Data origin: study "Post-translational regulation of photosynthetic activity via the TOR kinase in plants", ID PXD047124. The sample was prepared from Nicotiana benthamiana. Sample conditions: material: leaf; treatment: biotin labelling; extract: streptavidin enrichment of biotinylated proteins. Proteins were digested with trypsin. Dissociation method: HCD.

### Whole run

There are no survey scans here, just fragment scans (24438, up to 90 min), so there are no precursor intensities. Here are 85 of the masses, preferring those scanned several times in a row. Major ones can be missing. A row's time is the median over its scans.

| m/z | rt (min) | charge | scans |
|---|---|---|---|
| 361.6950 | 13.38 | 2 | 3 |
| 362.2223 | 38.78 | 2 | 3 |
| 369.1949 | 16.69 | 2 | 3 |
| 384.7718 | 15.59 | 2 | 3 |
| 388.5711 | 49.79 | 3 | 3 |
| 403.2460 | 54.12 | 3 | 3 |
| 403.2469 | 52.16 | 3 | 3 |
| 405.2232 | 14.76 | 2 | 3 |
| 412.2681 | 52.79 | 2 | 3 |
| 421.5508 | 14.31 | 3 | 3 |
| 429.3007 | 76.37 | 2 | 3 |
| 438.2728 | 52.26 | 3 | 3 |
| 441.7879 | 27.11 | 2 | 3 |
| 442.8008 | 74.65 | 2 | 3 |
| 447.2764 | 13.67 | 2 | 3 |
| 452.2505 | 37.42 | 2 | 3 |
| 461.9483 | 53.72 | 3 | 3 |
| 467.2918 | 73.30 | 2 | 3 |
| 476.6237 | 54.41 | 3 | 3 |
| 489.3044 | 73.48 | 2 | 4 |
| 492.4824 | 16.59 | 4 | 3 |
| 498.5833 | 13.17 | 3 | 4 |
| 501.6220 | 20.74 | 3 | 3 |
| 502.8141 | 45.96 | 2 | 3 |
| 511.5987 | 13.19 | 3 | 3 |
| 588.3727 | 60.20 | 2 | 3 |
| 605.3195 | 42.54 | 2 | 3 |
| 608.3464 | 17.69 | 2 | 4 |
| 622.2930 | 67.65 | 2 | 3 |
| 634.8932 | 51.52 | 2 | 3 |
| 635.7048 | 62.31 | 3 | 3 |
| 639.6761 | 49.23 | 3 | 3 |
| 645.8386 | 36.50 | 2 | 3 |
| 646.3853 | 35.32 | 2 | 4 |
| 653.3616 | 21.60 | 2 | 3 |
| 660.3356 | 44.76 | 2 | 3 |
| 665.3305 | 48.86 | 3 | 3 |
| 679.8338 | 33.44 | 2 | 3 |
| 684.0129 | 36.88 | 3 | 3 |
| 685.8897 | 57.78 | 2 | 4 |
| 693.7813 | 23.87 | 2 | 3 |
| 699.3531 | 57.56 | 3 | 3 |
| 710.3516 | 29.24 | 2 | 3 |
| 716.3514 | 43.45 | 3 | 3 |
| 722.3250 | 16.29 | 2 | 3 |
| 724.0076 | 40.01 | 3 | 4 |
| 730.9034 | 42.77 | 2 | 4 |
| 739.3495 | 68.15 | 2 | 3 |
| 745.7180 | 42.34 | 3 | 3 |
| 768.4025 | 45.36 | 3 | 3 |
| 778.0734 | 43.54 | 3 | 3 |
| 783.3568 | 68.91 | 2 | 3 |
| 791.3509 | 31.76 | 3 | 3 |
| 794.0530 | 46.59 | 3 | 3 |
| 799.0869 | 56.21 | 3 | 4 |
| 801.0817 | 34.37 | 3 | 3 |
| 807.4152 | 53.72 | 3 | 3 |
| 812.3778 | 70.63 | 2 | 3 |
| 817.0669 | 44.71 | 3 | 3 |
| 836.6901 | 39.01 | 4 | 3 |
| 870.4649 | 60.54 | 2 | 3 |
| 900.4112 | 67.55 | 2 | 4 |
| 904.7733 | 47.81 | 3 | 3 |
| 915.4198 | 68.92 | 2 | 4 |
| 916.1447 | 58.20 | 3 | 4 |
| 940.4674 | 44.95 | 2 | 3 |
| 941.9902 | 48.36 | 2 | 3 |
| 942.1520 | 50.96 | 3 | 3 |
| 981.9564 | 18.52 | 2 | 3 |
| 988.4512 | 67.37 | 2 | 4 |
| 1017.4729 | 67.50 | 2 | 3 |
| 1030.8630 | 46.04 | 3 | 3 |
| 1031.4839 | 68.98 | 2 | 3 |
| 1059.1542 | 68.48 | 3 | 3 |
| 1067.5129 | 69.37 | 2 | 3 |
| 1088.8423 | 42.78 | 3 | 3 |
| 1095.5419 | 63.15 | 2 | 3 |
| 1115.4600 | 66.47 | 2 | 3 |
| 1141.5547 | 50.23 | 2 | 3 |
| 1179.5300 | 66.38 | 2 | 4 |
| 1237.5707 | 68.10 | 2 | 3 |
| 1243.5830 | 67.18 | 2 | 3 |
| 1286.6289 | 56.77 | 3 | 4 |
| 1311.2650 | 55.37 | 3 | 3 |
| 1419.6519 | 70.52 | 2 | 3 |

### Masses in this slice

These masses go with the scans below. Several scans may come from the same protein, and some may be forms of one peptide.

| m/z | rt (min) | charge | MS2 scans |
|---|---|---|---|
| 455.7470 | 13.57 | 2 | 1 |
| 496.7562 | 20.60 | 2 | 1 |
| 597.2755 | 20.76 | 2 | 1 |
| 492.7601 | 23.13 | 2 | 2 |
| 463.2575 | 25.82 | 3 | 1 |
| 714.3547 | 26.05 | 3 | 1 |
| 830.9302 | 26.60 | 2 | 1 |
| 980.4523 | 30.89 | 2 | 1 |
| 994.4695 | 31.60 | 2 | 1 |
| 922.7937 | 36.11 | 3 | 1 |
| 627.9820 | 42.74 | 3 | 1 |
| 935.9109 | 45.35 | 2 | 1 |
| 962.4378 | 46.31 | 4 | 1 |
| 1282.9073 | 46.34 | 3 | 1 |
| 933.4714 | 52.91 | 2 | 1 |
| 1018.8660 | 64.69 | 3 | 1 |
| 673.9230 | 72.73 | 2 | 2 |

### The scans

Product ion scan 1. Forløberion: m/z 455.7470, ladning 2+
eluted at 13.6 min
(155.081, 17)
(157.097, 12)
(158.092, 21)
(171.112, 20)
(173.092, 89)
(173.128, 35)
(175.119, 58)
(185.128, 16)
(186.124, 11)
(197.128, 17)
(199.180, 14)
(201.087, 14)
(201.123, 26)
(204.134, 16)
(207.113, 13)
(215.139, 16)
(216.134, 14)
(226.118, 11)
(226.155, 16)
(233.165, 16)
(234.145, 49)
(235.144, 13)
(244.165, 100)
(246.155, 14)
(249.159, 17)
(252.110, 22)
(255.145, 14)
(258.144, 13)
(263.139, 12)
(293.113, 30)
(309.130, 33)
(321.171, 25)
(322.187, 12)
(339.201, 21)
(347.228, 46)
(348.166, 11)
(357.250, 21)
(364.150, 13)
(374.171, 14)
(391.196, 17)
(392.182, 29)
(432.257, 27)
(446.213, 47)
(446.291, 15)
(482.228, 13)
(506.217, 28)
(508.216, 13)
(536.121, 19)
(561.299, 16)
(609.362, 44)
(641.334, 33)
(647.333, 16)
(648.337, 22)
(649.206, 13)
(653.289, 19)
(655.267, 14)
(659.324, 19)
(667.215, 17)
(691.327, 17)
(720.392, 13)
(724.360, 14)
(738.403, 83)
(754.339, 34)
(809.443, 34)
Putative peptide: TAEYVISK (confidence 0.99)
Fragment annotation:
(155.081, 17) (b2-H2O)
(157.097, 12) (?)
(158.092, 21) (?)
(171.112, 20) (?)
(173.092, 89) (b2)
(173.128, 35) (?)
(175.119, 58) (?)
(185.128, 16) (?)
(186.124, 11) (?)
(197.128, 17) (?)
(199.180, 14) (?)
(201.087, 14) (?)
(201.123, 26) (?)
(204.134, 16) (?)
(207.113, 13) (?)
(215.139, 16) (y4-NH3++)
(216.134, 14) (y2-H2O)
(226.118, 11) (?)
(226.155, 16) (?)
(233.165, 16) (?)
(234.145, 49) (y2)
(235.144, 13) (?)
(244.165, 100) (?)
(246.155, 14) (?)
(249.159, 17) (?)
(252.110, 22) (?)
(255.145, 14) (?)
(258.144, 13) (?)
(263.139, 12) (?)
(293.113, 30) (?)
(309.130, 33) (?)
(321.171, 25) (?)
(322.187, 12) (?)
(339.201, 21) (?)
(347.228, 46) (y3)
(348.166, 11) (?)
(357.250, 21) (?)
(364.150, 13) (internal AEY)
(374.171, 14) (internal EYV-H2O)
(391.196, 17) (?)
(392.182, 29) (internal EYV)
(432.257, 27) (?)
(446.213, 47) (?)
(446.291, 15) (?)
(482.228, 13) (?)
(506.217, 28) (?)
(508.216, 13) (?)
(536.121, 19) (?)
(561.299, 16) (?)
(609.362, 44) (y5)
(641.334, 33) (?)
(647.333, 16) (?)
(648.337, 22) (?)
(649.206, 13) (?)
(653.289, 19) (?)
(655.267, 14) (?)
(659.324, 19) (?)
(667.215, 17) (?)
(691.327, 17) (?)
(720.392, 13) (y6-H2O)
(724.360, 14) (?)
(738.403, 83) (y6)
(754.339, 34) (?)
(809.443, 34) (y7)

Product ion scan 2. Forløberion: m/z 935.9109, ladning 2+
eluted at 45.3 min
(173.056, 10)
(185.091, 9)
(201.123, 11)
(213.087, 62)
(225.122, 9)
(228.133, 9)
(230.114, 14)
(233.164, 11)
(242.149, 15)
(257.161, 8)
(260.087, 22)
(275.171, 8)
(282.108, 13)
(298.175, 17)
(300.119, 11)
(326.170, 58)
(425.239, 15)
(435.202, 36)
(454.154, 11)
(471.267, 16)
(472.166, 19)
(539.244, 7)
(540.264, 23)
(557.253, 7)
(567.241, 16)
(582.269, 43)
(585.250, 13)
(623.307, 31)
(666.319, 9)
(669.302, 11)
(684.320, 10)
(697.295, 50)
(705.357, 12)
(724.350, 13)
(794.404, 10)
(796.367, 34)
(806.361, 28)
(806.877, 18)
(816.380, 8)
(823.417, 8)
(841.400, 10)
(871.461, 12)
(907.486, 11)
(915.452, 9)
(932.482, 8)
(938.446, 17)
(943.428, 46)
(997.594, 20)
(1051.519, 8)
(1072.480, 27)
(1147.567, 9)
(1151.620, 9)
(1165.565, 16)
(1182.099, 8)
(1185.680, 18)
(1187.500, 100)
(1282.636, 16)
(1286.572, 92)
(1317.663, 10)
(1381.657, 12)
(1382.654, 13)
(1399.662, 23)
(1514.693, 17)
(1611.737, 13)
Putative peptide: DGSPDIVDEFVDFC[+57.0215]QK (confidence 0.99)
Fragment annotation:
(173.056, 10) (b2)
(185.091, 9) (internal SP)
(201.123, 11) (?)
(213.087, 62) (internal PD)
(225.122, 9) (?)
(228.133, 9) (?)
(230.114, 14) (?)
(233.164, 11) (?)
(242.149, 15) (?)
(257.161, 8) (y2-H2O)
(260.087, 22) (b3)
(275.171, 8) (y2)
(282.108, 13) (internal SPD-H2O)
(298.175, 17) (?)
(300.119, 11) (internal SPD)
(326.170, 58) (internal PDI)
(425.239, 15) (internal PDIV)
(435.202, 36) (y3)
(454.154, 11) (b5-H2O)
(471.267, 16) (?)
(472.166, 19) (b5)
(539.244, 7) (?)
(540.264, 23) (internal PDIVD)
(557.253, 7) (a6)
(567.241, 16) (b6-H2O)
(582.269, 43) (y4)
(585.250, 13) (b6)
(623.307, 31) (?)
(666.319, 9) (?)
(669.302, 11) (?)
(684.320, 10) (b7)
(697.295, 50) (y5)
(705.357, 12) (?)
(724.350, 13) (?)
(794.404, 10) (?)
(796.367, 34) (y6)
(806.361, 28) (?)
(806.877, 18) (?)
(816.380, 8) (?)
(823.417, 8) (?)
(841.400, 10) (?)
(871.461, 12) (?)
(907.486, 11) (?)
(915.452, 9) (?)
(932.482, 8) (?)
(938.446, 17) (?)
(943.428, 46) (y7)
(997.594, 20) (?)
(1051.519, 8) (?)
(1072.480, 27) (y8)
(1147.567, 9) (?)
(1151.620, 9) (?)
(1165.565, 16) (?)
(1182.099, 8) (?)
(1185.680, 18) (?)
(1187.500, 100) (y9)
(1282.636, 16) (?)
(1286.572, 92) (y10)
(1317.663, 10) (?)
(1381.657, 12) (y11-H2O)
(1382.654, 13) (y11-H2O M+1)
(1399.662, 23) (y11)
(1514.693, 17) (y12)
(1611.737, 13) (y13)

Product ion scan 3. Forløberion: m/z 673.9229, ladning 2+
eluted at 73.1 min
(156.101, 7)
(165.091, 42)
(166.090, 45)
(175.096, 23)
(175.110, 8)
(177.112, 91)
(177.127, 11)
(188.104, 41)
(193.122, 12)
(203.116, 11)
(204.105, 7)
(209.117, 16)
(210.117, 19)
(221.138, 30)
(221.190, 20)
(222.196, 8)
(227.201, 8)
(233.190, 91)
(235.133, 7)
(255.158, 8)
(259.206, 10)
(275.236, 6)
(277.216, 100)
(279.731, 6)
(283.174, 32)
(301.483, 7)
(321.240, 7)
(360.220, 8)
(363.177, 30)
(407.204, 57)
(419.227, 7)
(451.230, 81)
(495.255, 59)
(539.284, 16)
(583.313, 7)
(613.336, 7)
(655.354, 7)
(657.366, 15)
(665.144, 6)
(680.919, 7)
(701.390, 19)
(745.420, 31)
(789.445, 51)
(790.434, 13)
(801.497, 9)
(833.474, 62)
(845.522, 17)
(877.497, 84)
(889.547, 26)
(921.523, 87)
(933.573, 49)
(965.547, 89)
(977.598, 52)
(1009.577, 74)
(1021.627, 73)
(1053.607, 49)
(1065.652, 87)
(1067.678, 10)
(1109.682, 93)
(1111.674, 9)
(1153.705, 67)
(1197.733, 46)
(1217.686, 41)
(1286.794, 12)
Putative peptide: not identified

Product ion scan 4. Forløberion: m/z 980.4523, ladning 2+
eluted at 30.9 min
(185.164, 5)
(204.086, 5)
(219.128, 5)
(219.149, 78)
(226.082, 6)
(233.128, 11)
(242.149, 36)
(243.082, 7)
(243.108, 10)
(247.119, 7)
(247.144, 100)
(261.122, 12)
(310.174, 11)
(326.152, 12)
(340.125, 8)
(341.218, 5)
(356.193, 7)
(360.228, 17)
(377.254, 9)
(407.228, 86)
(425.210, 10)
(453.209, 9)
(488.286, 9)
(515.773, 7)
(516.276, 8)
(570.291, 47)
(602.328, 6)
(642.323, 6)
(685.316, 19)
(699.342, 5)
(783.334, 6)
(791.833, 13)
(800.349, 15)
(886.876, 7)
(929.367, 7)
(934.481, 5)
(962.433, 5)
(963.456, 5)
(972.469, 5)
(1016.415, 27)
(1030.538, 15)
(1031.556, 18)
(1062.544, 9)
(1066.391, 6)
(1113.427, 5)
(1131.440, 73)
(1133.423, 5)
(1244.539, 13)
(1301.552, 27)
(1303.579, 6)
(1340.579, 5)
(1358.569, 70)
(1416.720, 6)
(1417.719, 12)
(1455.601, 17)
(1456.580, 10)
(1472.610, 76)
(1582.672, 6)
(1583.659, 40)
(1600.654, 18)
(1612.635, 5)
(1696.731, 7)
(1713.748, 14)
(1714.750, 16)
Putative peptide: FVIQNGGIDSEDDYPYK (confidence 0.99)
Fragment annotation:
(185.164, 5) (?)
(204.086, 5) (?)
(219.128, 5) (?)
(219.149, 78) (a2)
(226.082, 6) (?)
(233.128, 11) (internal YP-CO)
(242.149, 36) (internal IQ)
(243.082, 7) (?)
(243.108, 10) (internal QN)
(247.119, 7) (?)
(247.144, 100) (b2)
(261.122, 12) (internal YP)
(310.174, 11) (y2)
(326.152, 12) (?)
(340.125, 8) (?)
(341.218, 5) (internal VIQ)
(356.193, 7) (internal IQN)
(360.228, 17) (b3)
(377.254, 9) (?)
(407.228, 86) (y3)
(425.210, 10) (?)
(453.209, 9) (?)
(488.286, 9) (b4)
(515.773, 7) (?)
(516.276, 8) (?)
(570.291, 47) (y4)
(602.328, 6) (b5)
(642.323, 6) (b6-NH3)
(685.316, 19) (y5)
(699.342, 5) (b7-NH3)
(783.334, 6) (?)
(791.833, 13) (y14-H2O++)
(800.349, 15) (y6)
(886.876, 7) (?)
(929.367, 7) (?)
(934.481, 5) (?)
(962.433, 5) (?)
(963.456, 5) (?)
(972.469, 5) (?)
(1016.415, 27) (y8)
(1030.538, 15) (?)
(1031.556, 18) (?)
(1062.544, 9) (?)
(1066.391, 6) (?)
(1113.427, 5) (y9-H2O)
(1131.440, 73) (y9)
(1133.423, 5) (?)
(1244.539, 13) (y10)
(1301.552, 27) (y11)
(1303.579, 6) (?)
(1340.579, 5) (?)
(1358.569, 70) (y12)
(1416.720, 6) (?)
(1417.719, 12) (?)
(1455.601, 17) (y13-NH3)
(1456.580, 10) (?)
(1472.610, 76) (y13)
(1582.672, 6) (y14-H2O)
(1583.659, 40) (y14-NH3)
(1600.654, 18) (y14)
(1612.635, 5) (?)
(1696.731, 7) (y15-NH3)
(1713.748, 14) (y15)
(1714.750, 16) (y15 M+1)

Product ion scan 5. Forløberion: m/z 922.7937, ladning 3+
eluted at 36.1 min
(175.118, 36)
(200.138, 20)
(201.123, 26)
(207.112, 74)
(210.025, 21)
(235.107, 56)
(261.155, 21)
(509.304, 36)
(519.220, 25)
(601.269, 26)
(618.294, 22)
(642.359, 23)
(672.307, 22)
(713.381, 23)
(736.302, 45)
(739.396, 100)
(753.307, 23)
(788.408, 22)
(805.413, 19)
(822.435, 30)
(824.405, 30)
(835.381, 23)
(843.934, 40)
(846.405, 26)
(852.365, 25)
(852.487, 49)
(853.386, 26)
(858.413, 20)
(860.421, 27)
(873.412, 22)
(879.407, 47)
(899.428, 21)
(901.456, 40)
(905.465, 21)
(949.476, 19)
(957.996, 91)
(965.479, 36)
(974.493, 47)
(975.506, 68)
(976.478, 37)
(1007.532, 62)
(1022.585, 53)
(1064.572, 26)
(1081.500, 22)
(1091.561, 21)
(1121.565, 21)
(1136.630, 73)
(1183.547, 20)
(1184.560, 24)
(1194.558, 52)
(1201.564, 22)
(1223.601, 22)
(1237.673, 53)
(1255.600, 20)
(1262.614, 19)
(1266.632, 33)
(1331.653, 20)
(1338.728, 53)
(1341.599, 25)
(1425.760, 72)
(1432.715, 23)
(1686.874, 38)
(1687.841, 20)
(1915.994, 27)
Putative peptide: YASGM[+15.9949]NLVLDGGFSTTNVALTEAYKK (confidence 0.99)
Fragment annotation:
(175.118, 36) (?)
(200.138, 20) (?)
(201.123, 26) (?)
(207.112, 74) (a2)
(210.025, 21) (?)
(235.107, 56) (b2)
(261.155, 21) (?)
(509.304, 36) (y4)
(519.220, 25) (?)
(601.269, 26) (?)
(618.294, 22) (?)
(642.359, 23) (?)
(672.307, 22) (?)
(713.381, 23) (y13++)
(736.302, 45) (b7-NH3)
(739.396, 100) (y6)
(753.307, 23) (?)
(788.408, 22) (?)
(805.413, 19) (?)
(822.435, 30) (?)
(824.405, 30) (?)
(835.381, 23) (b8-NH3)
(843.934, 40) (y16++)
(846.405, 26) (?)
(852.365, 25) (?)
(852.487, 49) (y7)
(853.386, 26) (?)
(858.413, 20) (?)
(860.421, 27) (?)
(873.412, 22) (?)
(879.407, 47) (?)
(899.428, 21) (?)
(901.456, 40) (y17++)
(905.465, 21) (?)
(949.476, 19) (y18-NH3++)
(957.996, 91) (y18++)
(965.479, 36) (b9)
(974.493, 47) (?)
(975.506, 68) (?)
(976.478, 37) (?)
(1007.532, 62) (y19++)
(1022.585, 53) (y9)
(1064.572, 26) (?)
(1081.500, 22) (?)
(1091.561, 21) (?)
(1121.565, 21) (?)
(1136.630, 73) (y10)
(1183.547, 20) (?)
(1184.560, 24) (?)
(1194.558, 52) (b12)
(1201.564, 22) (?)
(1223.601, 22) (?)
(1237.673, 53) (y11)
(1255.600, 20) (?)
(1262.614, 19) (?)
(1266.632, 33) (y24++)
(1331.653, 20) (?)
(1338.728, 53) (y12)
(1341.599, 25) (b13)
(1425.760, 72) (y13)
(1432.715, 23) (?)
(1686.874, 38) (y16)
(1687.841, 20) (?)
(1915.994, 27) (?)

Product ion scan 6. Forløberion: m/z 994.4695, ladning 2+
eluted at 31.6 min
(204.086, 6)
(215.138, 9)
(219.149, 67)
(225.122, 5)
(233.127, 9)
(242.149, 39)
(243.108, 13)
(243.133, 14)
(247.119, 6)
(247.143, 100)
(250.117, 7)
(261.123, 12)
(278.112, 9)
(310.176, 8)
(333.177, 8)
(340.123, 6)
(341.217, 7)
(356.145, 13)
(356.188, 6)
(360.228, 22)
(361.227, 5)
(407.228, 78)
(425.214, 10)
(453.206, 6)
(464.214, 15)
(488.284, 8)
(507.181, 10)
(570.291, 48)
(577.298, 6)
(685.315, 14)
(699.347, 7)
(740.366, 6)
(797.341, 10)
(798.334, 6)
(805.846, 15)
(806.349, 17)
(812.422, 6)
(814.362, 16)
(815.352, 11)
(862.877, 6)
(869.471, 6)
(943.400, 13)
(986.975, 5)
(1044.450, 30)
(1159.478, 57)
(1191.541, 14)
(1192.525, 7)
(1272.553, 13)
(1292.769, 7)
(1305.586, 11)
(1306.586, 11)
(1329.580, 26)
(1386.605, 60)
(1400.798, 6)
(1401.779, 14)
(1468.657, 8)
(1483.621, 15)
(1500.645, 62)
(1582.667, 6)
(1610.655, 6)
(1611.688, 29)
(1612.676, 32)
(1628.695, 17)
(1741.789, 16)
Putative peptide: FVIQNGGIDTEEDYPYK (confidence 0.99)
Fragment annotation:
(204.086, 6) (?)
(215.138, 9) (?)
(219.149, 67) (a2)
(225.122, 5) (?)
(233.127, 9) (internal YP-CO)
(242.149, 39) (internal IQ)
(243.108, 13) (internal QN)
(243.133, 14) (?)
(247.119, 6) (?)
(247.143, 100) (b2)
(250.117, 7) (?)
(261.123, 12) (internal YP)
(278.112, 9) (?)
(310.176, 8) (y2)
(333.177, 8) (?)
(340.123, 6) (?)
(341.217, 7) (internal VIQ)
(356.145, 13) (?)
(356.188, 6) (?)
(360.228, 22) (b3)
(361.227, 5) (?)
(407.228, 78) (y3)
(425.214, 10) (?)
(453.206, 6) (?)
(464.214, 15) (?)
(488.284, 8) (b4)
(507.181, 10) (?)
(570.291, 48) (y4)
(577.298, 6) (?)
(685.315, 14) (y5)
(699.347, 7) (b7-NH3)
(740.366, 6) (?)
(797.341, 10) (y6-NH3)
(798.334, 6) (?)
(805.846, 15) (y14-H2O++)
(806.349, 17) (y14-NH3++)
(812.422, 6) (b8-NH3)
(814.362, 16) (y6)
(815.352, 11) (?)
(862.877, 6) (y15-NH3++)
(869.471, 6) (?)
(943.400, 13) (y7)
(986.975, 5) (?)
(1044.450, 30) (y8)
(1159.478, 57) (y9)
(1191.541, 14) (?)
(1192.525, 7) (?)
(1272.553, 13) (y10)
(1292.769, 7) (?)
(1305.586, 11) (?)
(1306.586, 11) (?)
(1329.580, 26) (y11)
(1386.605, 60) (y12)
(1400.798, 6) (?)
(1401.779, 14) (?)
(1468.657, 8) (?)
(1483.621, 15) (y13-NH3)
(1500.645, 62) (y13)
(1582.667, 6) (?)
(1610.655, 6) (?)
(1611.688, 29) (y14-NH3)
(1612.676, 32) (?)
(1628.695, 17) (y14)
(1741.789, 16) (y15)

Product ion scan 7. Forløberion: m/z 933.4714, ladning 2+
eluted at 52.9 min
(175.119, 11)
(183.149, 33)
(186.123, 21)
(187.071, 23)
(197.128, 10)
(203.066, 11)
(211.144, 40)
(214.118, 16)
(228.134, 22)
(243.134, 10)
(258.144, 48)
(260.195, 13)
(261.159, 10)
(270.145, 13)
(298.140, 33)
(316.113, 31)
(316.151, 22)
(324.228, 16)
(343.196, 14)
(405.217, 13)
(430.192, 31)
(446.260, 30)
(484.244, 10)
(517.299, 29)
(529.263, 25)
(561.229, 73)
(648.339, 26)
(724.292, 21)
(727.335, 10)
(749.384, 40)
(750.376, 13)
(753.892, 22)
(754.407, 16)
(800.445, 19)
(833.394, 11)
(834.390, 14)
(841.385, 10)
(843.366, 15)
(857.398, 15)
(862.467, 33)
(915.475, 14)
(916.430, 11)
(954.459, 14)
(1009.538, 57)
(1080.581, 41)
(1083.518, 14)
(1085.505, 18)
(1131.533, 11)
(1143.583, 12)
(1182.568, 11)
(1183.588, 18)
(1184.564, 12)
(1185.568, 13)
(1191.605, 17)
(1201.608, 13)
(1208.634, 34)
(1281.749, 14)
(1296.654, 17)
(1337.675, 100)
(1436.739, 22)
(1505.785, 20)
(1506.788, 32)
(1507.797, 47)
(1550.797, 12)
Putative peptide: DSINVEQAFLTMAGEIK (confidence 0.99)
Fragment annotation:
(175.119, 11) (?)
(183.149, 33) (?)
(186.123, 21) (internal NV-CO)
(187.071, 23) (internal GE)
(197.128, 10) (?)
(203.066, 11) (b2)
(211.144, 40) (?)
(214.118, 16) (internal NV)
(228.134, 22) (internal IN)
(243.134, 10) (internal EI)
(258.144, 48) (?)
(260.195, 13) (y2)
(261.159, 10) (internal FL)
(270.145, 13) (?)
(298.140, 33) (b3-H2O)
(316.113, 31) (?)
(316.151, 22) (b3)
(324.228, 16) (?)
(343.196, 14) (?)
(405.217, 13) (?)
(430.192, 31) (b4)
(446.260, 30) (y4)
(484.244, 10) (?)
(517.299, 29) (y5)
(529.263, 25) (b5)
(561.229, 73) (?)
(648.339, 26) (y6)
(724.292, 21) (?)
(727.335, 10) (?)
(749.384, 40) (y7)
(750.376, 13) (?)
(753.892, 22) (?)
(754.407, 16) (?)
(800.445, 19) (?)
(833.394, 11) (?)
(834.390, 14) (?)
(841.385, 10) (?)
(843.366, 15) (?)
(857.398, 15) (b8)
(862.467, 33) (y8)
(915.475, 14) (?)
(916.430, 11) (?)
(954.459, 14) (?)
(1009.538, 57) (y9)
(1080.581, 41) (y10)
(1083.518, 14) (?)
(1085.505, 18) (?)
(1131.533, 11) (?)
(1143.583, 12) (?)
(1182.568, 11) (?)
(1183.588, 18) (?)
(1184.564, 12) (?)
(1185.568, 13) (?)
(1191.605, 17) (y11-NH3)
(1201.608, 13) (?)
(1208.634, 34) (y11)
(1281.749, 14) (?)
(1296.654, 17) (?)
(1337.675, 100) (y12)
(1436.739, 22) (y13)
(1505.785, 20) (?)
(1506.788, 32) (?)
(1507.797, 47) (?)
(1550.797, 12) (y14)

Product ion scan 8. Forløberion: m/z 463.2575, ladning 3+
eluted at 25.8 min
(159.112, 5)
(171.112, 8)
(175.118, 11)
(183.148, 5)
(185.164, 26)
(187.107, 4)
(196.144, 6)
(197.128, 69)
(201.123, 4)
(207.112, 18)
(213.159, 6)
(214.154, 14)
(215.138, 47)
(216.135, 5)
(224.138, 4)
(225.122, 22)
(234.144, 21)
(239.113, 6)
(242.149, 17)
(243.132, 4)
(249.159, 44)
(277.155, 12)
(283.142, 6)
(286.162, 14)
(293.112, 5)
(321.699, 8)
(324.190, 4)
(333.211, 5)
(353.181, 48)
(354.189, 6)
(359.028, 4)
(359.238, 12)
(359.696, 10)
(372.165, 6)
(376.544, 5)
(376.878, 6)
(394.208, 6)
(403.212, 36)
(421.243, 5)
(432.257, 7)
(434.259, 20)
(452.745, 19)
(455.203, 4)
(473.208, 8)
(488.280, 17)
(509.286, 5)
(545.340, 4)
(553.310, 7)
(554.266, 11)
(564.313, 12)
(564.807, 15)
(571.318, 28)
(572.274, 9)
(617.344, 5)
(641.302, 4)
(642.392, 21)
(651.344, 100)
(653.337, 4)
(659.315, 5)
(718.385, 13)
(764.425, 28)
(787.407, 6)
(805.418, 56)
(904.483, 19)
Putative peptide: ELQLVSFHTVSK (confidence 0.99)
Fragment annotation:
(159.112, 5) (internal VS-CO)
(171.112, 8) (?)
(175.118, 11) (?)
(183.148, 5) (?)
(185.164, 26) (internal LV-CO)
(187.107, 4) (internal VS)
(196.144, 6) (?)
(197.128, 69) (?)
(201.123, 4) (internal TV)
(207.112, 18) (?)
(213.159, 6) (internal LV)
(214.154, 14) (internal LQ-CO)
(215.138, 47) (a2)
(216.135, 5) (y2-H2O)
(224.138, 4) (?)
(225.122, 22) (b2-H2O)
(234.144, 21) (y2)
(239.113, 6) (internal HT)
(242.149, 17) (internal LQ)
(243.132, 4) (b2)
(249.159, 44) (?)
(277.155, 12) (y5-H2O++)
(283.142, 6) (?)
(286.162, 14) (y5++)
(293.112, 5) (?)
(321.699, 8) (?)
(324.190, 4) (?)
(333.211, 5) (y3)
(353.181, 48) (b3-H2O)
(354.189, 6) (?)
(359.028, 4) (?)
(359.238, 12) (?)
(359.696, 10) (y6++)
(372.165, 6) (internal SFH)
(376.544, 5) (?)
(376.878, 6) (?)
(394.208, 6) (y7-H2O++)
(403.212, 36) (y7++)
(421.243, 5) (?)
(432.257, 7) (?)
(434.259, 20) (y4)
(452.745, 19) (y8++)
(455.203, 4) (?)
(473.208, 8) (internal SFHT)
(488.280, 17) (?)
(509.286, 5) (y9++)
(545.340, 4) (?)
(553.310, 7) (y5-H2O)
(554.266, 11) (?)
(564.313, 12) (y10-H2O++)
(564.807, 15) (y10-NH3++)
(571.318, 28) (y5)
(572.274, 9) (?)
(617.344, 5) (?)
(641.302, 4) (?)
(642.392, 21) (?)
(651.344, 100) (?)
(653.337, 4) (?)
(659.315, 5) (?)
(718.385, 13) (y6)
(764.425, 28) (?)
(787.407, 6) (y7-H2O)
(805.418, 56) (y7)
(904.483, 19) (y8)

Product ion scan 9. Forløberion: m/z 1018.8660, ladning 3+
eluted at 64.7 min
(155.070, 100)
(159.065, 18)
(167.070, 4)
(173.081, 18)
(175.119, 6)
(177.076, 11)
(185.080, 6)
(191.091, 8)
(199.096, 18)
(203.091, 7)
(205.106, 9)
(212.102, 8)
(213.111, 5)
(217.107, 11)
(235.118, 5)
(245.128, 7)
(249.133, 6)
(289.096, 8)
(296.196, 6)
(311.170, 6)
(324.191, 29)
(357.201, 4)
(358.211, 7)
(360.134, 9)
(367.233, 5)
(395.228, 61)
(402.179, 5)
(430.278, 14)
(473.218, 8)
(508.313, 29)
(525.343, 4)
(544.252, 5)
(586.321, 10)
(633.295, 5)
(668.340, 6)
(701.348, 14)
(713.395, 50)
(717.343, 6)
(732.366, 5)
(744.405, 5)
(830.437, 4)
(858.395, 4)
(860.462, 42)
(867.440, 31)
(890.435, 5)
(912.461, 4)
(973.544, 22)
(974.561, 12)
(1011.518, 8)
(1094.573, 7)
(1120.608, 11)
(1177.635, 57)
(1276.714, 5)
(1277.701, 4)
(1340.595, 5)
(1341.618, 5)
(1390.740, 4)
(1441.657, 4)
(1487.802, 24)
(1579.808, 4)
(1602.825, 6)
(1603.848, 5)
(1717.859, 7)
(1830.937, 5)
Putative peptide: [-17.0265]-QVIALC[+57.0215]QAPFLLDDPNVGFLFPADAIAR (confidence 0.99)
Fragment annotation:
(155.070, 100) (?)
(159.065, 18) (?)
(167.070, 4) (?)
(173.081, 18) (?)
(175.119, 6) (y1)
(177.076, 11) (?)
(185.080, 6) (?)
(191.091, 8) (?)
(199.096, 18) (?)
(203.091, 7) (?)
(205.106, 9) (?)
(212.102, 8) (internal PN)
(213.111, 5) (?)
(217.107, 11) (?)
(235.118, 5) (?)
(245.128, 7) (internal PF)
(249.133, 6) (?)
(289.096, 8) (internal C[+57.0215]Q)
(296.196, 6) (a3)
(311.170, 6) (internal PNV)
(324.191, 29) (b3)
(357.201, 4) (y7++)
(358.211, 7) (internal PFL)
(360.134, 9) (internal C[+57.0215]QA)
(367.233, 5) (a4)
(395.228, 61) (b4)
(402.179, 5) (internal LC[+57.0215]Q)
(430.278, 14) (y4)
(473.218, 8) (internal ALC[+57.0215]Q)
(508.313, 29) (b5)
(525.343, 4) (?)
(544.252, 5) (?)
(586.321, 10) (internal PFLLD)
(633.295, 5) (?)
(668.340, 6) (b6)
(701.348, 14) (internal PFLLDD)
(713.395, 50) (y7)
(717.343, 6) (?)
(732.366, 5) (?)
(744.405, 5) (y14++)
(830.437, 4) (?)
(858.395, 4) (?)
(860.462, 42) (y8)
(867.440, 31) (b8)
(890.435, 5) (?)
(912.461, 4) (?)
(973.544, 22) (y9)
(974.561, 12) (?)
(1011.518, 8) (?)
(1094.573, 7) (y20++)
(1120.608, 11) (y10)
(1177.635, 57) (y11)
(1276.714, 5) (y12)
(1277.701, 4) (?)
(1340.595, 5) (?)
(1341.618, 5) (?)
(1390.740, 4) (y13)
(1441.657, 4) (?)
(1487.802, 24) (y14)
(1579.808, 4) (?)
(1602.825, 6) (y15)
(1603.848, 5) (?)
(1717.859, 7) (y16)
(1830.937, 5) (y17)

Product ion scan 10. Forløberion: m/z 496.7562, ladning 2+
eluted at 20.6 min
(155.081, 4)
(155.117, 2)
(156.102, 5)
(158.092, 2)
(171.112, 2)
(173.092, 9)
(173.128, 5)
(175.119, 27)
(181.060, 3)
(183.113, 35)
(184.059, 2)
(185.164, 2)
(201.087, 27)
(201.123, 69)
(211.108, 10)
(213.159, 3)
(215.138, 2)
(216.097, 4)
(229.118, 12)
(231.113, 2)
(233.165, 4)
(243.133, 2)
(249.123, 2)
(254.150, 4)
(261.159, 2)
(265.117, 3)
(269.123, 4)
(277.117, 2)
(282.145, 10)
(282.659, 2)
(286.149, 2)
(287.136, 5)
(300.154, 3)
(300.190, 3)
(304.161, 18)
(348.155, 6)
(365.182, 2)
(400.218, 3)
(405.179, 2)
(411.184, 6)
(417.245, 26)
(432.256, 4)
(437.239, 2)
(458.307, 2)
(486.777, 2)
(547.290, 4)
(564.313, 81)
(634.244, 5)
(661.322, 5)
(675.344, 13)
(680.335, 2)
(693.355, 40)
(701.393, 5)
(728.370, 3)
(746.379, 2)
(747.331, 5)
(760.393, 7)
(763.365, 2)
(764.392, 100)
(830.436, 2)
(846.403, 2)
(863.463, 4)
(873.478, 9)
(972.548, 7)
Putative peptide: EVAEFIER (confidence 0.99)
Fragment annotation:
(155.081, 4) (?)
(155.117, 2) (?)
(156.102, 5) (?)
(158.092, 2) (y1-NH3)
(171.112, 2) (internal VA)
(173.092, 9) (internal AE-CO)
(173.128, 5) (?)
(175.119, 27) (y1)
(181.060, 3) (?)
(183.113, 35) (?)
(184.059, 2) (?)
(185.164, 2) (?)
(201.087, 27) (internal AE)
(201.123, 69) (a2)
(211.108, 10) (b2-H2O)
(213.159, 3) (?)
(215.138, 2) (internal IE-CO)
(216.097, 4) (?)
(229.118, 12) (b2)
(231.113, 2) (?)
(233.165, 4) (internal FI-CO)
(243.133, 2) (internal IE)
(249.123, 2) (internal EF-CO)
(254.150, 4) (?)
(261.159, 2) (internal FI)
(265.117, 3) (?)
(269.123, 4) (?)
(277.117, 2) (internal EF)
(282.145, 10) (b3-H2O)
(282.659, 2) (y4++)
(286.149, 2) (y2-H2O)
(287.136, 5) (y2-NH3)
(300.154, 3) (b3)
(300.190, 3) (?)
(304.161, 18) (y2)
(348.155, 6) (internal AEF)
(365.182, 2) (?)
(400.218, 3) (y3-NH3)
(405.179, 2) (?)
(411.184, 6) (b4-H2O)
(417.245, 26) (y3)
(432.256, 4) (?)
(437.239, 2) (?)
(458.307, 2) (?)
(486.777, 2) (?)
(547.290, 4) (y4-NH3)
(564.313, 81) (y4)
(634.244, 5) (?)
(661.322, 5) (?)
(675.344, 13) (y5-H2O)
(680.335, 2) (?)
(693.355, 40) (y5)
(701.393, 5) (?)
(728.370, 3) (?)
(746.379, 2) (y6-H2O)
(747.331, 5) (?)
(760.393, 7) (?)
(763.365, 2) (?)
(764.392, 100) (y6)
(830.436, 2) (?)
(846.403, 2) (?)
(863.463, 4) (y7)
(873.478, 9) (?)
(972.548, 7) (?)

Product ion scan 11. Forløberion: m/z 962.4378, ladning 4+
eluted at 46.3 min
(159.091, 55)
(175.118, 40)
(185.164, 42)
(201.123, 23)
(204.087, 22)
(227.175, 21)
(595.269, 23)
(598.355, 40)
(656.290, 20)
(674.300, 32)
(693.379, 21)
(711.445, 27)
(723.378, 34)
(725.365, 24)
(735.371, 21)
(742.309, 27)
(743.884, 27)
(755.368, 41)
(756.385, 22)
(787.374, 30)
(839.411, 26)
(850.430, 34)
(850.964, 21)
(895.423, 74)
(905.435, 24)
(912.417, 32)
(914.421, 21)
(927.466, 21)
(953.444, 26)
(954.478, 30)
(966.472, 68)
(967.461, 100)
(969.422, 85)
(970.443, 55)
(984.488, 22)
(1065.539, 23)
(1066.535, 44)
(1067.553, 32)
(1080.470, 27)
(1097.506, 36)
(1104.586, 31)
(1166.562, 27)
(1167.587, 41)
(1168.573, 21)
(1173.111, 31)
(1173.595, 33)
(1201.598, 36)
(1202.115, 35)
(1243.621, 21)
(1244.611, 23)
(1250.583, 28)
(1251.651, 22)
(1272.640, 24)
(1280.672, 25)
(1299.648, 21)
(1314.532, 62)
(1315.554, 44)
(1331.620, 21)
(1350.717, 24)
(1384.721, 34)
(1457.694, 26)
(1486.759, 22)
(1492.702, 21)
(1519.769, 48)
Putative peptide: IVTGNLISLSEQELVDC[+57.0215]DTSDNQGC[+57.0215]QGGLM[+15.9949]DDAFK picked at isotope +1 (confidence 0.85); or another sequence or form (confidence 0.15)
Fragment annotation:
(159.091, 55) (?)
(175.118, 40) (?)
(185.164, 42) (a2)
(201.123, 23) (?)
(204.087, 22) (?)
(227.175, 21) (?)
(595.269, 23) (y5)
(598.355, 40) (b6)
(656.290, 20) (?)
(674.300, 32) (?)
(693.379, 21) (?)
(711.445, 27) (b7)
(723.378, 34) (?)
(725.365, 24) (?)
(735.371, 21) (?)
(742.309, 27) (y6)
(743.884, 27) (?)
(755.368, 41) (?)
(756.385, 22) (?)
(787.374, 30) (?)
(839.411, 26) (?)
(850.430, 34) (?)
(850.964, 21) (?)
(895.423, 74) (?)
(905.435, 24) (y9-CH4SO)
(912.417, 32) (y8)
(914.421, 21) (?)
(927.466, 21) (?)
(953.444, 26) (?)
(954.478, 30) (?)
(966.472, 68) (?)
(967.461, 100) (?)
(969.422, 85) (y9)
(970.443, 55) (?)
(984.488, 22) (?)
(1065.539, 23) (?)
(1066.535, 44) (?)
(1067.553, 32) (?)
(1080.470, 27) (y10-NH3)
(1097.506, 36) (y10)
(1104.586, 31) (?)
(1166.562, 27) (?)
(1167.587, 41) (?)
(1168.573, 21) (?)
(1173.111, 31) (?)
(1173.595, 33) (?)
(1201.598, 36) (?)
(1202.115, 35) (?)
(1243.621, 21) (?)
(1244.611, 23) (?)
(1250.583, 28) (?)
(1251.651, 22) (?)
(1272.640, 24) (?)
(1280.672, 25) (?)
(1299.648, 21) (?)
(1314.532, 62) (y12)
(1315.554, 44) (?)
(1331.620, 21) (?)
(1350.717, 24) (?)
(1384.721, 34) (b13)
(1457.694, 26) (?)
(1486.759, 22) (?)
(1492.702, 21) (?)
(1519.769, 48) (?)

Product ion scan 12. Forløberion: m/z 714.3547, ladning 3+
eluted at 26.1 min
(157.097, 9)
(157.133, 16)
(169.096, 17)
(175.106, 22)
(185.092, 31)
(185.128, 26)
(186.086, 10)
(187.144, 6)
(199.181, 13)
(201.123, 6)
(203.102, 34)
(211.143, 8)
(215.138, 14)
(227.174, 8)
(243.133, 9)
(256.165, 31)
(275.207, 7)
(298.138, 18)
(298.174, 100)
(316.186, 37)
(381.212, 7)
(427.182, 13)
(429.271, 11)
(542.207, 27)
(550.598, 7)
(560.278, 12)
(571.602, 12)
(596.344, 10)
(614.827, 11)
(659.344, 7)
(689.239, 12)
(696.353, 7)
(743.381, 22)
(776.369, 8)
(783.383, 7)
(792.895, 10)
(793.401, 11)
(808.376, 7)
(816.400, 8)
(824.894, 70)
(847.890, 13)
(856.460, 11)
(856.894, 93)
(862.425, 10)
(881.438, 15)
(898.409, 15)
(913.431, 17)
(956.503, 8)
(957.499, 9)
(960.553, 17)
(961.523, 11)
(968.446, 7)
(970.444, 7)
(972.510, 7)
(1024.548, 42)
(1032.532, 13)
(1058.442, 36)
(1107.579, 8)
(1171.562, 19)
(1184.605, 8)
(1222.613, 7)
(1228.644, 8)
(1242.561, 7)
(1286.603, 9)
Putative peptide: TTILPAEEDM[+15.9949]PAIM[+15.9949]SSFKK (confidence 0.99)
Fragment annotation:
(157.097, 9) (?)
(157.133, 16) (internal AI-CO)
(169.096, 17) (internal PA)
(175.106, 22) (a2)
(185.092, 31) (b2-H2O)
(185.128, 26) (internal AI)
(186.086, 10) (?)
(187.144, 6) (internal TI-CO)
(199.181, 13) (internal IL-CO)
(201.123, 6) (?)
(203.102, 34) (b2)
(211.143, 8) (internal LP)
(215.138, 14) (internal TI)
(227.174, 8) (internal IL)
(243.133, 9) (?)
(256.165, 31) (?)
(275.207, 7) (y2)
(298.138, 18) (internal PAE)
(298.174, 100) (b3-H2O)
(316.186, 37) (b3)
(381.212, 7) (?)
(427.182, 13) (internal PAEE)
(429.271, 11) (b4)
(542.207, 27) (internal PAEED)
(550.598, 7) (?)
(560.278, 12) (?)
(571.602, 12) (?)
(596.344, 10) (y5)
(614.827, 11) (?)
(659.344, 7) (?)
(689.239, 12) (internal PAEEDM[+15.9949])
(696.353, 7) (?)
(743.381, 22) (y6)
(776.369, 8) (y14-CH4SO++)
(783.383, 7) (?)
(792.895, 10) (?)
(793.401, 11) (?)
(808.376, 7) (y14++)
(816.400, 8) (?)
(824.894, 70) (y15-CH4SO++)
(847.890, 13) (y15-H2O++)
(856.460, 11) (y7)
(856.894, 93) (y15++)
(862.425, 10) (?)
(881.438, 15) (y16-CH4SO++)
(898.409, 15) (?)
(913.431, 17) (y16++)
(956.503, 8) (?)
(957.499, 9) (?)
(960.553, 17) (y9-CH4SO)
(961.523, 11) (?)
(968.446, 7) (?)
(970.444, 7) (?)
(972.510, 7) (?)
(1024.548, 42) (y9)
(1032.532, 13) (?)
(1058.442, 36) (?)
(1107.579, 8) (y10-CH4SO)
(1171.562, 19) (?)
(1184.605, 8) (?)
(1222.613, 7) (y11-CH4SO)
(1228.644, 8) (?)
(1242.561, 7) (?)
(1286.603, 9) (y11)

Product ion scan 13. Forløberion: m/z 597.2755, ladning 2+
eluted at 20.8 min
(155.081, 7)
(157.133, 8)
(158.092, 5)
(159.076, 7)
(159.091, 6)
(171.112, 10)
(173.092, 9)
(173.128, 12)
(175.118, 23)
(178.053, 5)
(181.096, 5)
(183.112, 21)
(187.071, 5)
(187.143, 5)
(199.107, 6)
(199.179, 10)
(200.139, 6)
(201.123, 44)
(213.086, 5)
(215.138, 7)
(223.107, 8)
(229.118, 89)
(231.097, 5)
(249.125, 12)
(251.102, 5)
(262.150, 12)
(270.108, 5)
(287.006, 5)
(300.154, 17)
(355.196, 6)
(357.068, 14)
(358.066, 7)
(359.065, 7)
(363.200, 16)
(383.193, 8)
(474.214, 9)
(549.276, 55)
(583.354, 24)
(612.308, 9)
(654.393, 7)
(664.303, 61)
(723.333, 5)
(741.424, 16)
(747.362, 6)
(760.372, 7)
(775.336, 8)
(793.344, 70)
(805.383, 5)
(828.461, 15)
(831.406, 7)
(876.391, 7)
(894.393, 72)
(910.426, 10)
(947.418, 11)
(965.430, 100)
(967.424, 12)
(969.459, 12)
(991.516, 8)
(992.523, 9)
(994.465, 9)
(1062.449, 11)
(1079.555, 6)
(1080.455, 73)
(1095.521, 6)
Putative peptide: LDATEDWTSR (confidence 0.99)
Fragment annotation:
(155.081, 7) (internal AT-H2O)
(157.133, 8) (?)
(158.092, 5) (y1-NH3)
(159.076, 7) (internal DA-CO)
(159.091, 6) (immonium W)
(171.112, 10) (?)
(173.092, 9) (internal AT)
(173.128, 12) (?)
(175.118, 23) (y1)
(178.053, 5) (?)
(181.096, 5) (?)
(183.112, 21) (?)
(187.071, 5) (internal DA)
(187.143, 5) (?)
(199.107, 6) (?)
(199.179, 10) (?)
(200.139, 6) (?)
(201.123, 44) (a2)
(213.086, 5) (internal TE-H2O)
(215.138, 7) (?)
(223.107, 8) (?)
(229.118, 89) (b2)
(231.097, 5) (internal TE)
(249.125, 12) (?)
(251.102, 5) (?)
(262.150, 12) (y2)
(270.108, 5) (?)
(287.006, 5) (?)
(300.154, 17) (b3)
(355.196, 6) (?)
(357.068, 14) (?)
(358.066, 7) (?)
(359.065, 7) (?)
(363.200, 16) (y3)
(383.193, 8) (b4-H2O)
(474.214, 9) (y8-H2O++)
(549.276, 55) (y4)
(583.354, 24) (?)
(612.308, 9) (?)
(654.393, 7) (?)
(664.303, 61) (y5)
(723.333, 5) (?)
(741.424, 16) (?)
(747.362, 6) (?)
(760.372, 7) (?)
(775.336, 8) (y6-H2O)
(793.344, 70) (y6)
(805.383, 5) (?)
(828.461, 15) (?)
(831.406, 7) (?)
(876.391, 7) (?)
(894.393, 72) (y7)
(910.426, 10) (?)
(947.418, 11) (y8-H2O)
(965.430, 100) (y8)
(967.424, 12) (?)
(969.459, 12) (?)
(991.516, 8) (?)
(992.523, 9) (?)
(994.465, 9) (?)
(1062.449, 11) (y9-H2O)
(1079.555, 6) (?)
(1080.455, 73) (y9)
(1095.521, 6) (?)

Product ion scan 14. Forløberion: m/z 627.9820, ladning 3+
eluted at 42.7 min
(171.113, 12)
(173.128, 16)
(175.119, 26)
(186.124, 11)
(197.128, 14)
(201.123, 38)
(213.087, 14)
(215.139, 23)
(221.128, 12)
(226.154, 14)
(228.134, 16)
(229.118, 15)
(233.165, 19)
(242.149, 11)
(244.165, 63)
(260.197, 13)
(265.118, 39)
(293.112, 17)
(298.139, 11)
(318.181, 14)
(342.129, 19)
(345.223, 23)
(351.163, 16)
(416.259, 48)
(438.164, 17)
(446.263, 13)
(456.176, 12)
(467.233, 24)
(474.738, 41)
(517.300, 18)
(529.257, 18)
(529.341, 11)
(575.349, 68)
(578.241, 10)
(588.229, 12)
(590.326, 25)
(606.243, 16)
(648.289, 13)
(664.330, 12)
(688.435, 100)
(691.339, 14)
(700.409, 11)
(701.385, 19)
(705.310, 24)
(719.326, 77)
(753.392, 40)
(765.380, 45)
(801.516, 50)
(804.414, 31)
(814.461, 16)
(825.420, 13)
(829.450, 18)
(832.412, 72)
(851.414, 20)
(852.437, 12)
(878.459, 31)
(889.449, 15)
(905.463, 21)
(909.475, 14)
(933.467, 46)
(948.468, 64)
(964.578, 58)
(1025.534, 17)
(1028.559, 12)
Relative to scan 7, this peptide measures about 16.00 Da heavier. The peaks in common include scan 7's b5, y2, y4 and y5. Shifted by that mass: that scan's y6 to 664.330, y7 to 765.380, y8 to 878.459, y9 to 1025.534.
Putative peptide: DSINVEQAFLTM[+15.9949]AGEIK (confidence 0.90)
Fragment annotation:
(171.113, 12) (?)
(173.128, 16) (?)
(175.119, 26) (?)
(186.124, 11) (?)
(197.128, 14) (?)
(201.123, 38) (?)
(213.087, 14) (?)
(215.139, 23) (?)
(221.128, 12) (?)
(226.154, 14) (?)
(228.134, 16) (?)
(229.118, 15) (?)
(233.165, 19) (?)
(242.149, 11) (?)
(244.165, 63) (?)
(260.197, 13) (y2)
(265.118, 39) (?)
(293.112, 17) (?)
(298.139, 11) (b3-H2O)
(318.181, 14) (?)
(342.129, 19) (?)
(345.223, 23) (?)
(351.163, 16) (?)
(416.259, 48) (?)
(438.164, 17) (?)
(446.263, 13) (y4)
(456.176, 12) (?)
(467.233, 24) (?)
(474.738, 41) (?)
(517.300, 18) (y5)
(529.257, 18) (b5)
(529.341, 11) (?)
(575.349, 68) (?)
(578.241, 10) (?)
(588.229, 12) (?)
(590.326, 25) (?)
(606.243, 16) (?)
(648.289, 13) (?)
(664.330, 12) (y6)
(688.435, 100) (?)
(691.339, 14) (?)
(700.409, 11) (?)
(701.385, 19) (y7-CH4SO)
(705.310, 24) (?)
(719.326, 77) (?)
(753.392, 40) (?)
(765.380, 45) (y7)
(801.516, 50) (?)
(804.414, 31) (?)
(814.461, 16) (y8-CH4SO)
(825.420, 13) (?)
(829.450, 18) (?)
(832.412, 72) (?)
(851.414, 20) (?)
(852.437, 12) (?)
(878.459, 31) (y8)
(889.449, 15) (?)
(905.463, 21) (?)
(909.475, 14) (?)
(933.467, 46) (?)
(948.468, 64) (?)
(964.578, 58) (?)
(1025.534, 17) (y9)
(1028.559, 12) (?)
Apparently also in the isolation window: EYYILSVLTR, 2+, precursor 628.85. Ions: 175.119 -> y1; 293.112 -> b2; 456.176 -> b3; 575.349 -> y5; 688.435 -> y6; 801.516 -> y7; 964.578 -> y8

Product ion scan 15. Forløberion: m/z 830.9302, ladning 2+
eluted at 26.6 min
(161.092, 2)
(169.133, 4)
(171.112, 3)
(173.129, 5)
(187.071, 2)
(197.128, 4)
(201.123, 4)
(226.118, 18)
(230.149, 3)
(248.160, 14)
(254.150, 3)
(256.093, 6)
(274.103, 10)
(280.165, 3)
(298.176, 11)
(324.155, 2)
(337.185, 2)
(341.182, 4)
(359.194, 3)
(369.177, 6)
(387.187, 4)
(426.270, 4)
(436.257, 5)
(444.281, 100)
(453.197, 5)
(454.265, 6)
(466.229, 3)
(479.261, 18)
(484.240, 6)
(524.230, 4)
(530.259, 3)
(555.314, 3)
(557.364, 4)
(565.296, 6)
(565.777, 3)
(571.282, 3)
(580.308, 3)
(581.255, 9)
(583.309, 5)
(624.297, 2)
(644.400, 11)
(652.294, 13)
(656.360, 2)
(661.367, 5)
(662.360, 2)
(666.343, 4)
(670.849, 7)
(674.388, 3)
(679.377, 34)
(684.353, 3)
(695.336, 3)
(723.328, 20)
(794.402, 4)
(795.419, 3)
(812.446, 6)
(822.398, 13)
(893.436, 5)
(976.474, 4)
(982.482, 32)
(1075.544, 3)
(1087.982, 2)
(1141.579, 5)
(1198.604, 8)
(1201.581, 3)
Putative peptide: unknown

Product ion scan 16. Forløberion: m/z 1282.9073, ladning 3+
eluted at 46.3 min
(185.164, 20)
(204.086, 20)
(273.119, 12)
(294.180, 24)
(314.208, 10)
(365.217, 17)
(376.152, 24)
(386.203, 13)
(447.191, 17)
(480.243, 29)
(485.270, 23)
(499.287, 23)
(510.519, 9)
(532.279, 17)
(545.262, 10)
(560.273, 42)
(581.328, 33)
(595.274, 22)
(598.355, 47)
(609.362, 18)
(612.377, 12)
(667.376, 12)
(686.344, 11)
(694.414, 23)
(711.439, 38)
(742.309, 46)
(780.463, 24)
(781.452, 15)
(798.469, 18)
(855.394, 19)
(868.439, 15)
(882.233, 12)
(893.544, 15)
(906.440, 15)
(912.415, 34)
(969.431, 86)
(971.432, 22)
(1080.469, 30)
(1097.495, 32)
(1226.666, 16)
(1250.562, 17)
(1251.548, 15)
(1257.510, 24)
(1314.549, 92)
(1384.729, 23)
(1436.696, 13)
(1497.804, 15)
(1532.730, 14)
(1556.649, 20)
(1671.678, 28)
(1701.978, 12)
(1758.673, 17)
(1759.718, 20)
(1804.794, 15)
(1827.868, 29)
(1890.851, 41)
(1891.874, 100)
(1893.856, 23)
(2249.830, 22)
Putative peptide: IVTGNLISLSEQELVDC[+57.0215]DTSDNQGC[+57.0215]QGGLM[+15.9949]DDAFK picked at isotope +1 (confidence 0.98)
Fragment annotation:
(185.164, 20) (a2)
(204.086, 20) (?)
(273.119, 12) (internal TGN)
(294.180, 24) (y2)
(314.208, 10) (b3)
(365.217, 17) (y3)
(376.152, 24) (internal LM[+15.9949]D)
(386.203, 13) (internal TGNL)
(447.191, 17) (?)
(480.243, 29) (y4)
(485.270, 23) (b5)
(499.287, 23) (?)
(510.519, 9) (?)
(532.279, 17) (?)
(545.262, 10) (?)
(560.273, 42) (?)
(581.328, 33) (b6-NH3)
(595.274, 22) (y5)
(598.355, 47) (b6)
(609.362, 18) (?)
(612.377, 12) (?)
(667.376, 12) (?)
(686.344, 11) (?)
(694.414, 23) (b7-NH3)
(711.439, 38) (b7)
(742.309, 46) (y6)
(780.463, 24) (b8-H2O)
(781.452, 15) (b8-NH3)
(798.469, 18) (b8)
(855.394, 19) (y7)
(868.439, 15) (?)
(882.233, 12) (?)
(893.544, 15) (b9-H2O)
(906.440, 15) (?)
(912.415, 34) (y8)
(969.431, 86) (y9)
(971.432, 22) (?)
(1080.469, 30) (y10-NH3)
(1097.495, 32) (y10)
(1226.666, 16) (?)
(1250.562, 17) (?)
(1251.548, 15) (?)
(1257.510, 24) (y11)
(1314.549, 92) (y12)
(1384.729, 23) (b13)
(1436.696, 13) (?)
(1497.804, 15) (b14)
(1532.730, 14) (?)
(1556.649, 20) (y14)
(1671.678, 28) (y15)
(1701.978, 12) (?)
(1758.673, 17) (y16)
(1759.718, 20) (?)
(1804.794, 15) (?)
(1827.868, 29) (?)
(1890.851, 41) (?)
(1891.874, 100) (?)
(1893.856, 23) (?)
(2249.830, 22) (y20)

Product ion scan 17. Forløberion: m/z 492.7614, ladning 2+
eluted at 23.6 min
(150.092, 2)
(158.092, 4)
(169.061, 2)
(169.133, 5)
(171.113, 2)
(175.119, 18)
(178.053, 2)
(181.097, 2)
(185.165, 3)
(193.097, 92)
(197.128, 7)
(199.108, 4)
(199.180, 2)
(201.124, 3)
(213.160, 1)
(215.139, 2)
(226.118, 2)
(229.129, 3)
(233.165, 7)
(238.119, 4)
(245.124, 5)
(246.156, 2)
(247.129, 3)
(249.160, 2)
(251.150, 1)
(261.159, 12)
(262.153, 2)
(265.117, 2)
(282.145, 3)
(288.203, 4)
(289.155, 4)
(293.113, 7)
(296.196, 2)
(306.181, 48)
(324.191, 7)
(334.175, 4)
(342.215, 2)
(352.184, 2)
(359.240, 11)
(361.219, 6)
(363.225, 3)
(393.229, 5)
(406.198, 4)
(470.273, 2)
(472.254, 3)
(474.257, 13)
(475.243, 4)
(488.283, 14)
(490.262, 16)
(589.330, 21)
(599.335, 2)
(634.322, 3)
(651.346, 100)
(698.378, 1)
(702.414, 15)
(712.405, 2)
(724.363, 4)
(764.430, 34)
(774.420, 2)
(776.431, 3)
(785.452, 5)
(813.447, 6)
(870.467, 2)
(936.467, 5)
Putative peptide: LFYASDIR (confidence 0.90)
Fragment annotation:
(150.092, 2) (?)
(158.092, 4) (y1-NH3)
(169.061, 2) (?)
(169.133, 5) (?)
(171.113, 2) (?)
(175.119, 18) (y1)
(178.053, 2) (?)
(181.097, 2) (?)
(185.165, 3) (?)
(193.097, 92) (?)
(197.128, 7) (?)
(199.108, 4) (?)
(199.180, 2) (?)
(201.124, 3) (?)
(213.160, 1) (?)
(215.139, 2) (?)
(226.118, 2) (?)
(229.129, 3) (?)
(233.165, 7) (a2)
(238.119, 4) (?)
(245.124, 5) (?)
(246.156, 2) (?)
(247.129, 3) (?)
(249.160, 2) (?)
(251.150, 1) (?)
(261.159, 12) (b2)
(262.153, 2) (?)
(265.117, 2) (?)
(282.145, 3) (?)
(288.203, 4) (y2)
(289.155, 4) (?)
(293.113, 7) (?)
(296.196, 2) (?)
(306.181, 48) (?)
(324.191, 7) (?)
(334.175, 4) (?)
(342.215, 2) (?)
(352.184, 2) (?)
(359.240, 11) (?)
(361.219, 6) (?)
(363.225, 3) (?)
(393.229, 5) (?)
(406.198, 4) (?)
(470.273, 2) (?)
(472.254, 3) (y4-H2O)
(474.257, 13) (?)
(475.243, 4) (?)
(488.283, 14) (?)
(490.262, 16) (y4)
(589.330, 21) (?)
(599.335, 2) (?)
(634.322, 3) (?)
(651.346, 100) (?)
(698.378, 1) (?)
(702.414, 15) (?)
(712.405, 2) (?)
(724.363, 4) (y6)
(764.430, 34) (?)
(774.420, 2) (?)
(776.431, 3) (?)
(785.452, 5) (?)
(813.447, 6) (?)
(870.467, 2) (?)
(936.467, 5) (?)

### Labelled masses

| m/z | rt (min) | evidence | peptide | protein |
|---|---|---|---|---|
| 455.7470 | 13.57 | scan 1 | TAEYVISK | NADH dehydrogenase [ubiquinone] iron-sulfur protein 7, mitochondrial (A0A1U7XCG1) |
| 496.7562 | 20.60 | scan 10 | EVAEFIER | Glutamate--glyoxylate aminotransferase 2 (A0A1U7VJI5) |
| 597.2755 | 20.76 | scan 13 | LDATEDWTSR | Peptidyl-prolyl cis-trans isomerase (A0A1U7XZF5) |
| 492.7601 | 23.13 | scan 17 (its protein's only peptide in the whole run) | LFYASDIR | Trafficking protein particle complex subunit 8 isoform X1 (A0A1U7XQK8) (rests on one peptide) |
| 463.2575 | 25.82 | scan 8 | ELQLVSFHTVSK | Glutamate--glyoxylate aminotransferase 2 (A0A1U7VJI5) |
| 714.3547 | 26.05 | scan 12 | TTILPAEEDM[+15.9949]PAIM[+15.9949]SSFKK | Glutamate--glyoxylate aminotransferase 2 (A0A1U7VJI5) |
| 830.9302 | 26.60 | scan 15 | unlabelled | - |
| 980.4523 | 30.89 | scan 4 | FVIQNGGIDSEDDYPYK | a variant or close relative of Actinidain (A0A1U7W4Z0) |
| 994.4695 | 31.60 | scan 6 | FVIQNGGIDTEEDYPYK | Actinidain (A0A1U7W4Z0) |
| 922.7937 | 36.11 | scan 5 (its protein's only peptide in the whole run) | YASGM[+15.9949]NLVLDGGFSTTNVALTEAYKK | Secoisolariciresinol dehydrogenase-like (A0A1U7WHG8) (rests on one peptide) |
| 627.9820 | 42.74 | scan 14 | DSINVEQAFLTM[+15.9949]AGEIK | Ras-related protein RABD1-like (A0A1U7VH11) |
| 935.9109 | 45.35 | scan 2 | DGSPDIVDEFVDFC[+57.0215]QK | Peptidyl-prolyl cis-trans isomerase (A0A1U7XZF5) |
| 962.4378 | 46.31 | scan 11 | IVTGNLISLSEQELVDC[+57.0215]DTSDNQGC[+57.0215]QGGLM[+15.9949]DDAFK picked at isotope +1 | Actinidain (A0A1U7W4Z0) |
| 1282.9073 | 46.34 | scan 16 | IVTGNLISLSEQELVDC[+57.0215]DTSDNQGC[+57.0215]QGGLM[+15.9949]DDAFK picked at isotope +1 | Actinidain (A0A1U7W4Z0) |
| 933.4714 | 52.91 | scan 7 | DSINVEQAFLTMAGEIK | Ras-related protein RABD1-like (A0A1U7VH11) |
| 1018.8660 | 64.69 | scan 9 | [-17.0265]-QVIALC[+57.0215]QAPFLLDDPNVGFLFPADAIAR | Glutamate--glyoxylate aminotransferase 2 (A0A1U7VJI5) |
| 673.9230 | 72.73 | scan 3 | unlabelled | - |

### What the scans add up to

- Scans 2 and 13: 2 peptides of Peptidyl-prolyl cis-trans isomerase (LOC104239434, A0A1U7XZF5, Nicotiana sylvestris). These scans cover residues 97-112 and 137-146 of its 234 residues.
- Scans 4, 6, 11 and 16: 3 peptides of Actinidain (LOC104225040, A0A1U7W4Z0, Nicotiana sylvestris) or of its close relatives.
- Scans 8, 9, 10 and 12: 4 peptides of Glutamate--glyoxylate aminotransferase 2 (LOC104216677, A0A1U7VJI5, Nicotiana sylvestris). These scans cover residues 61-88, 115-122, 280-291 and 445-463 of its 481 residues.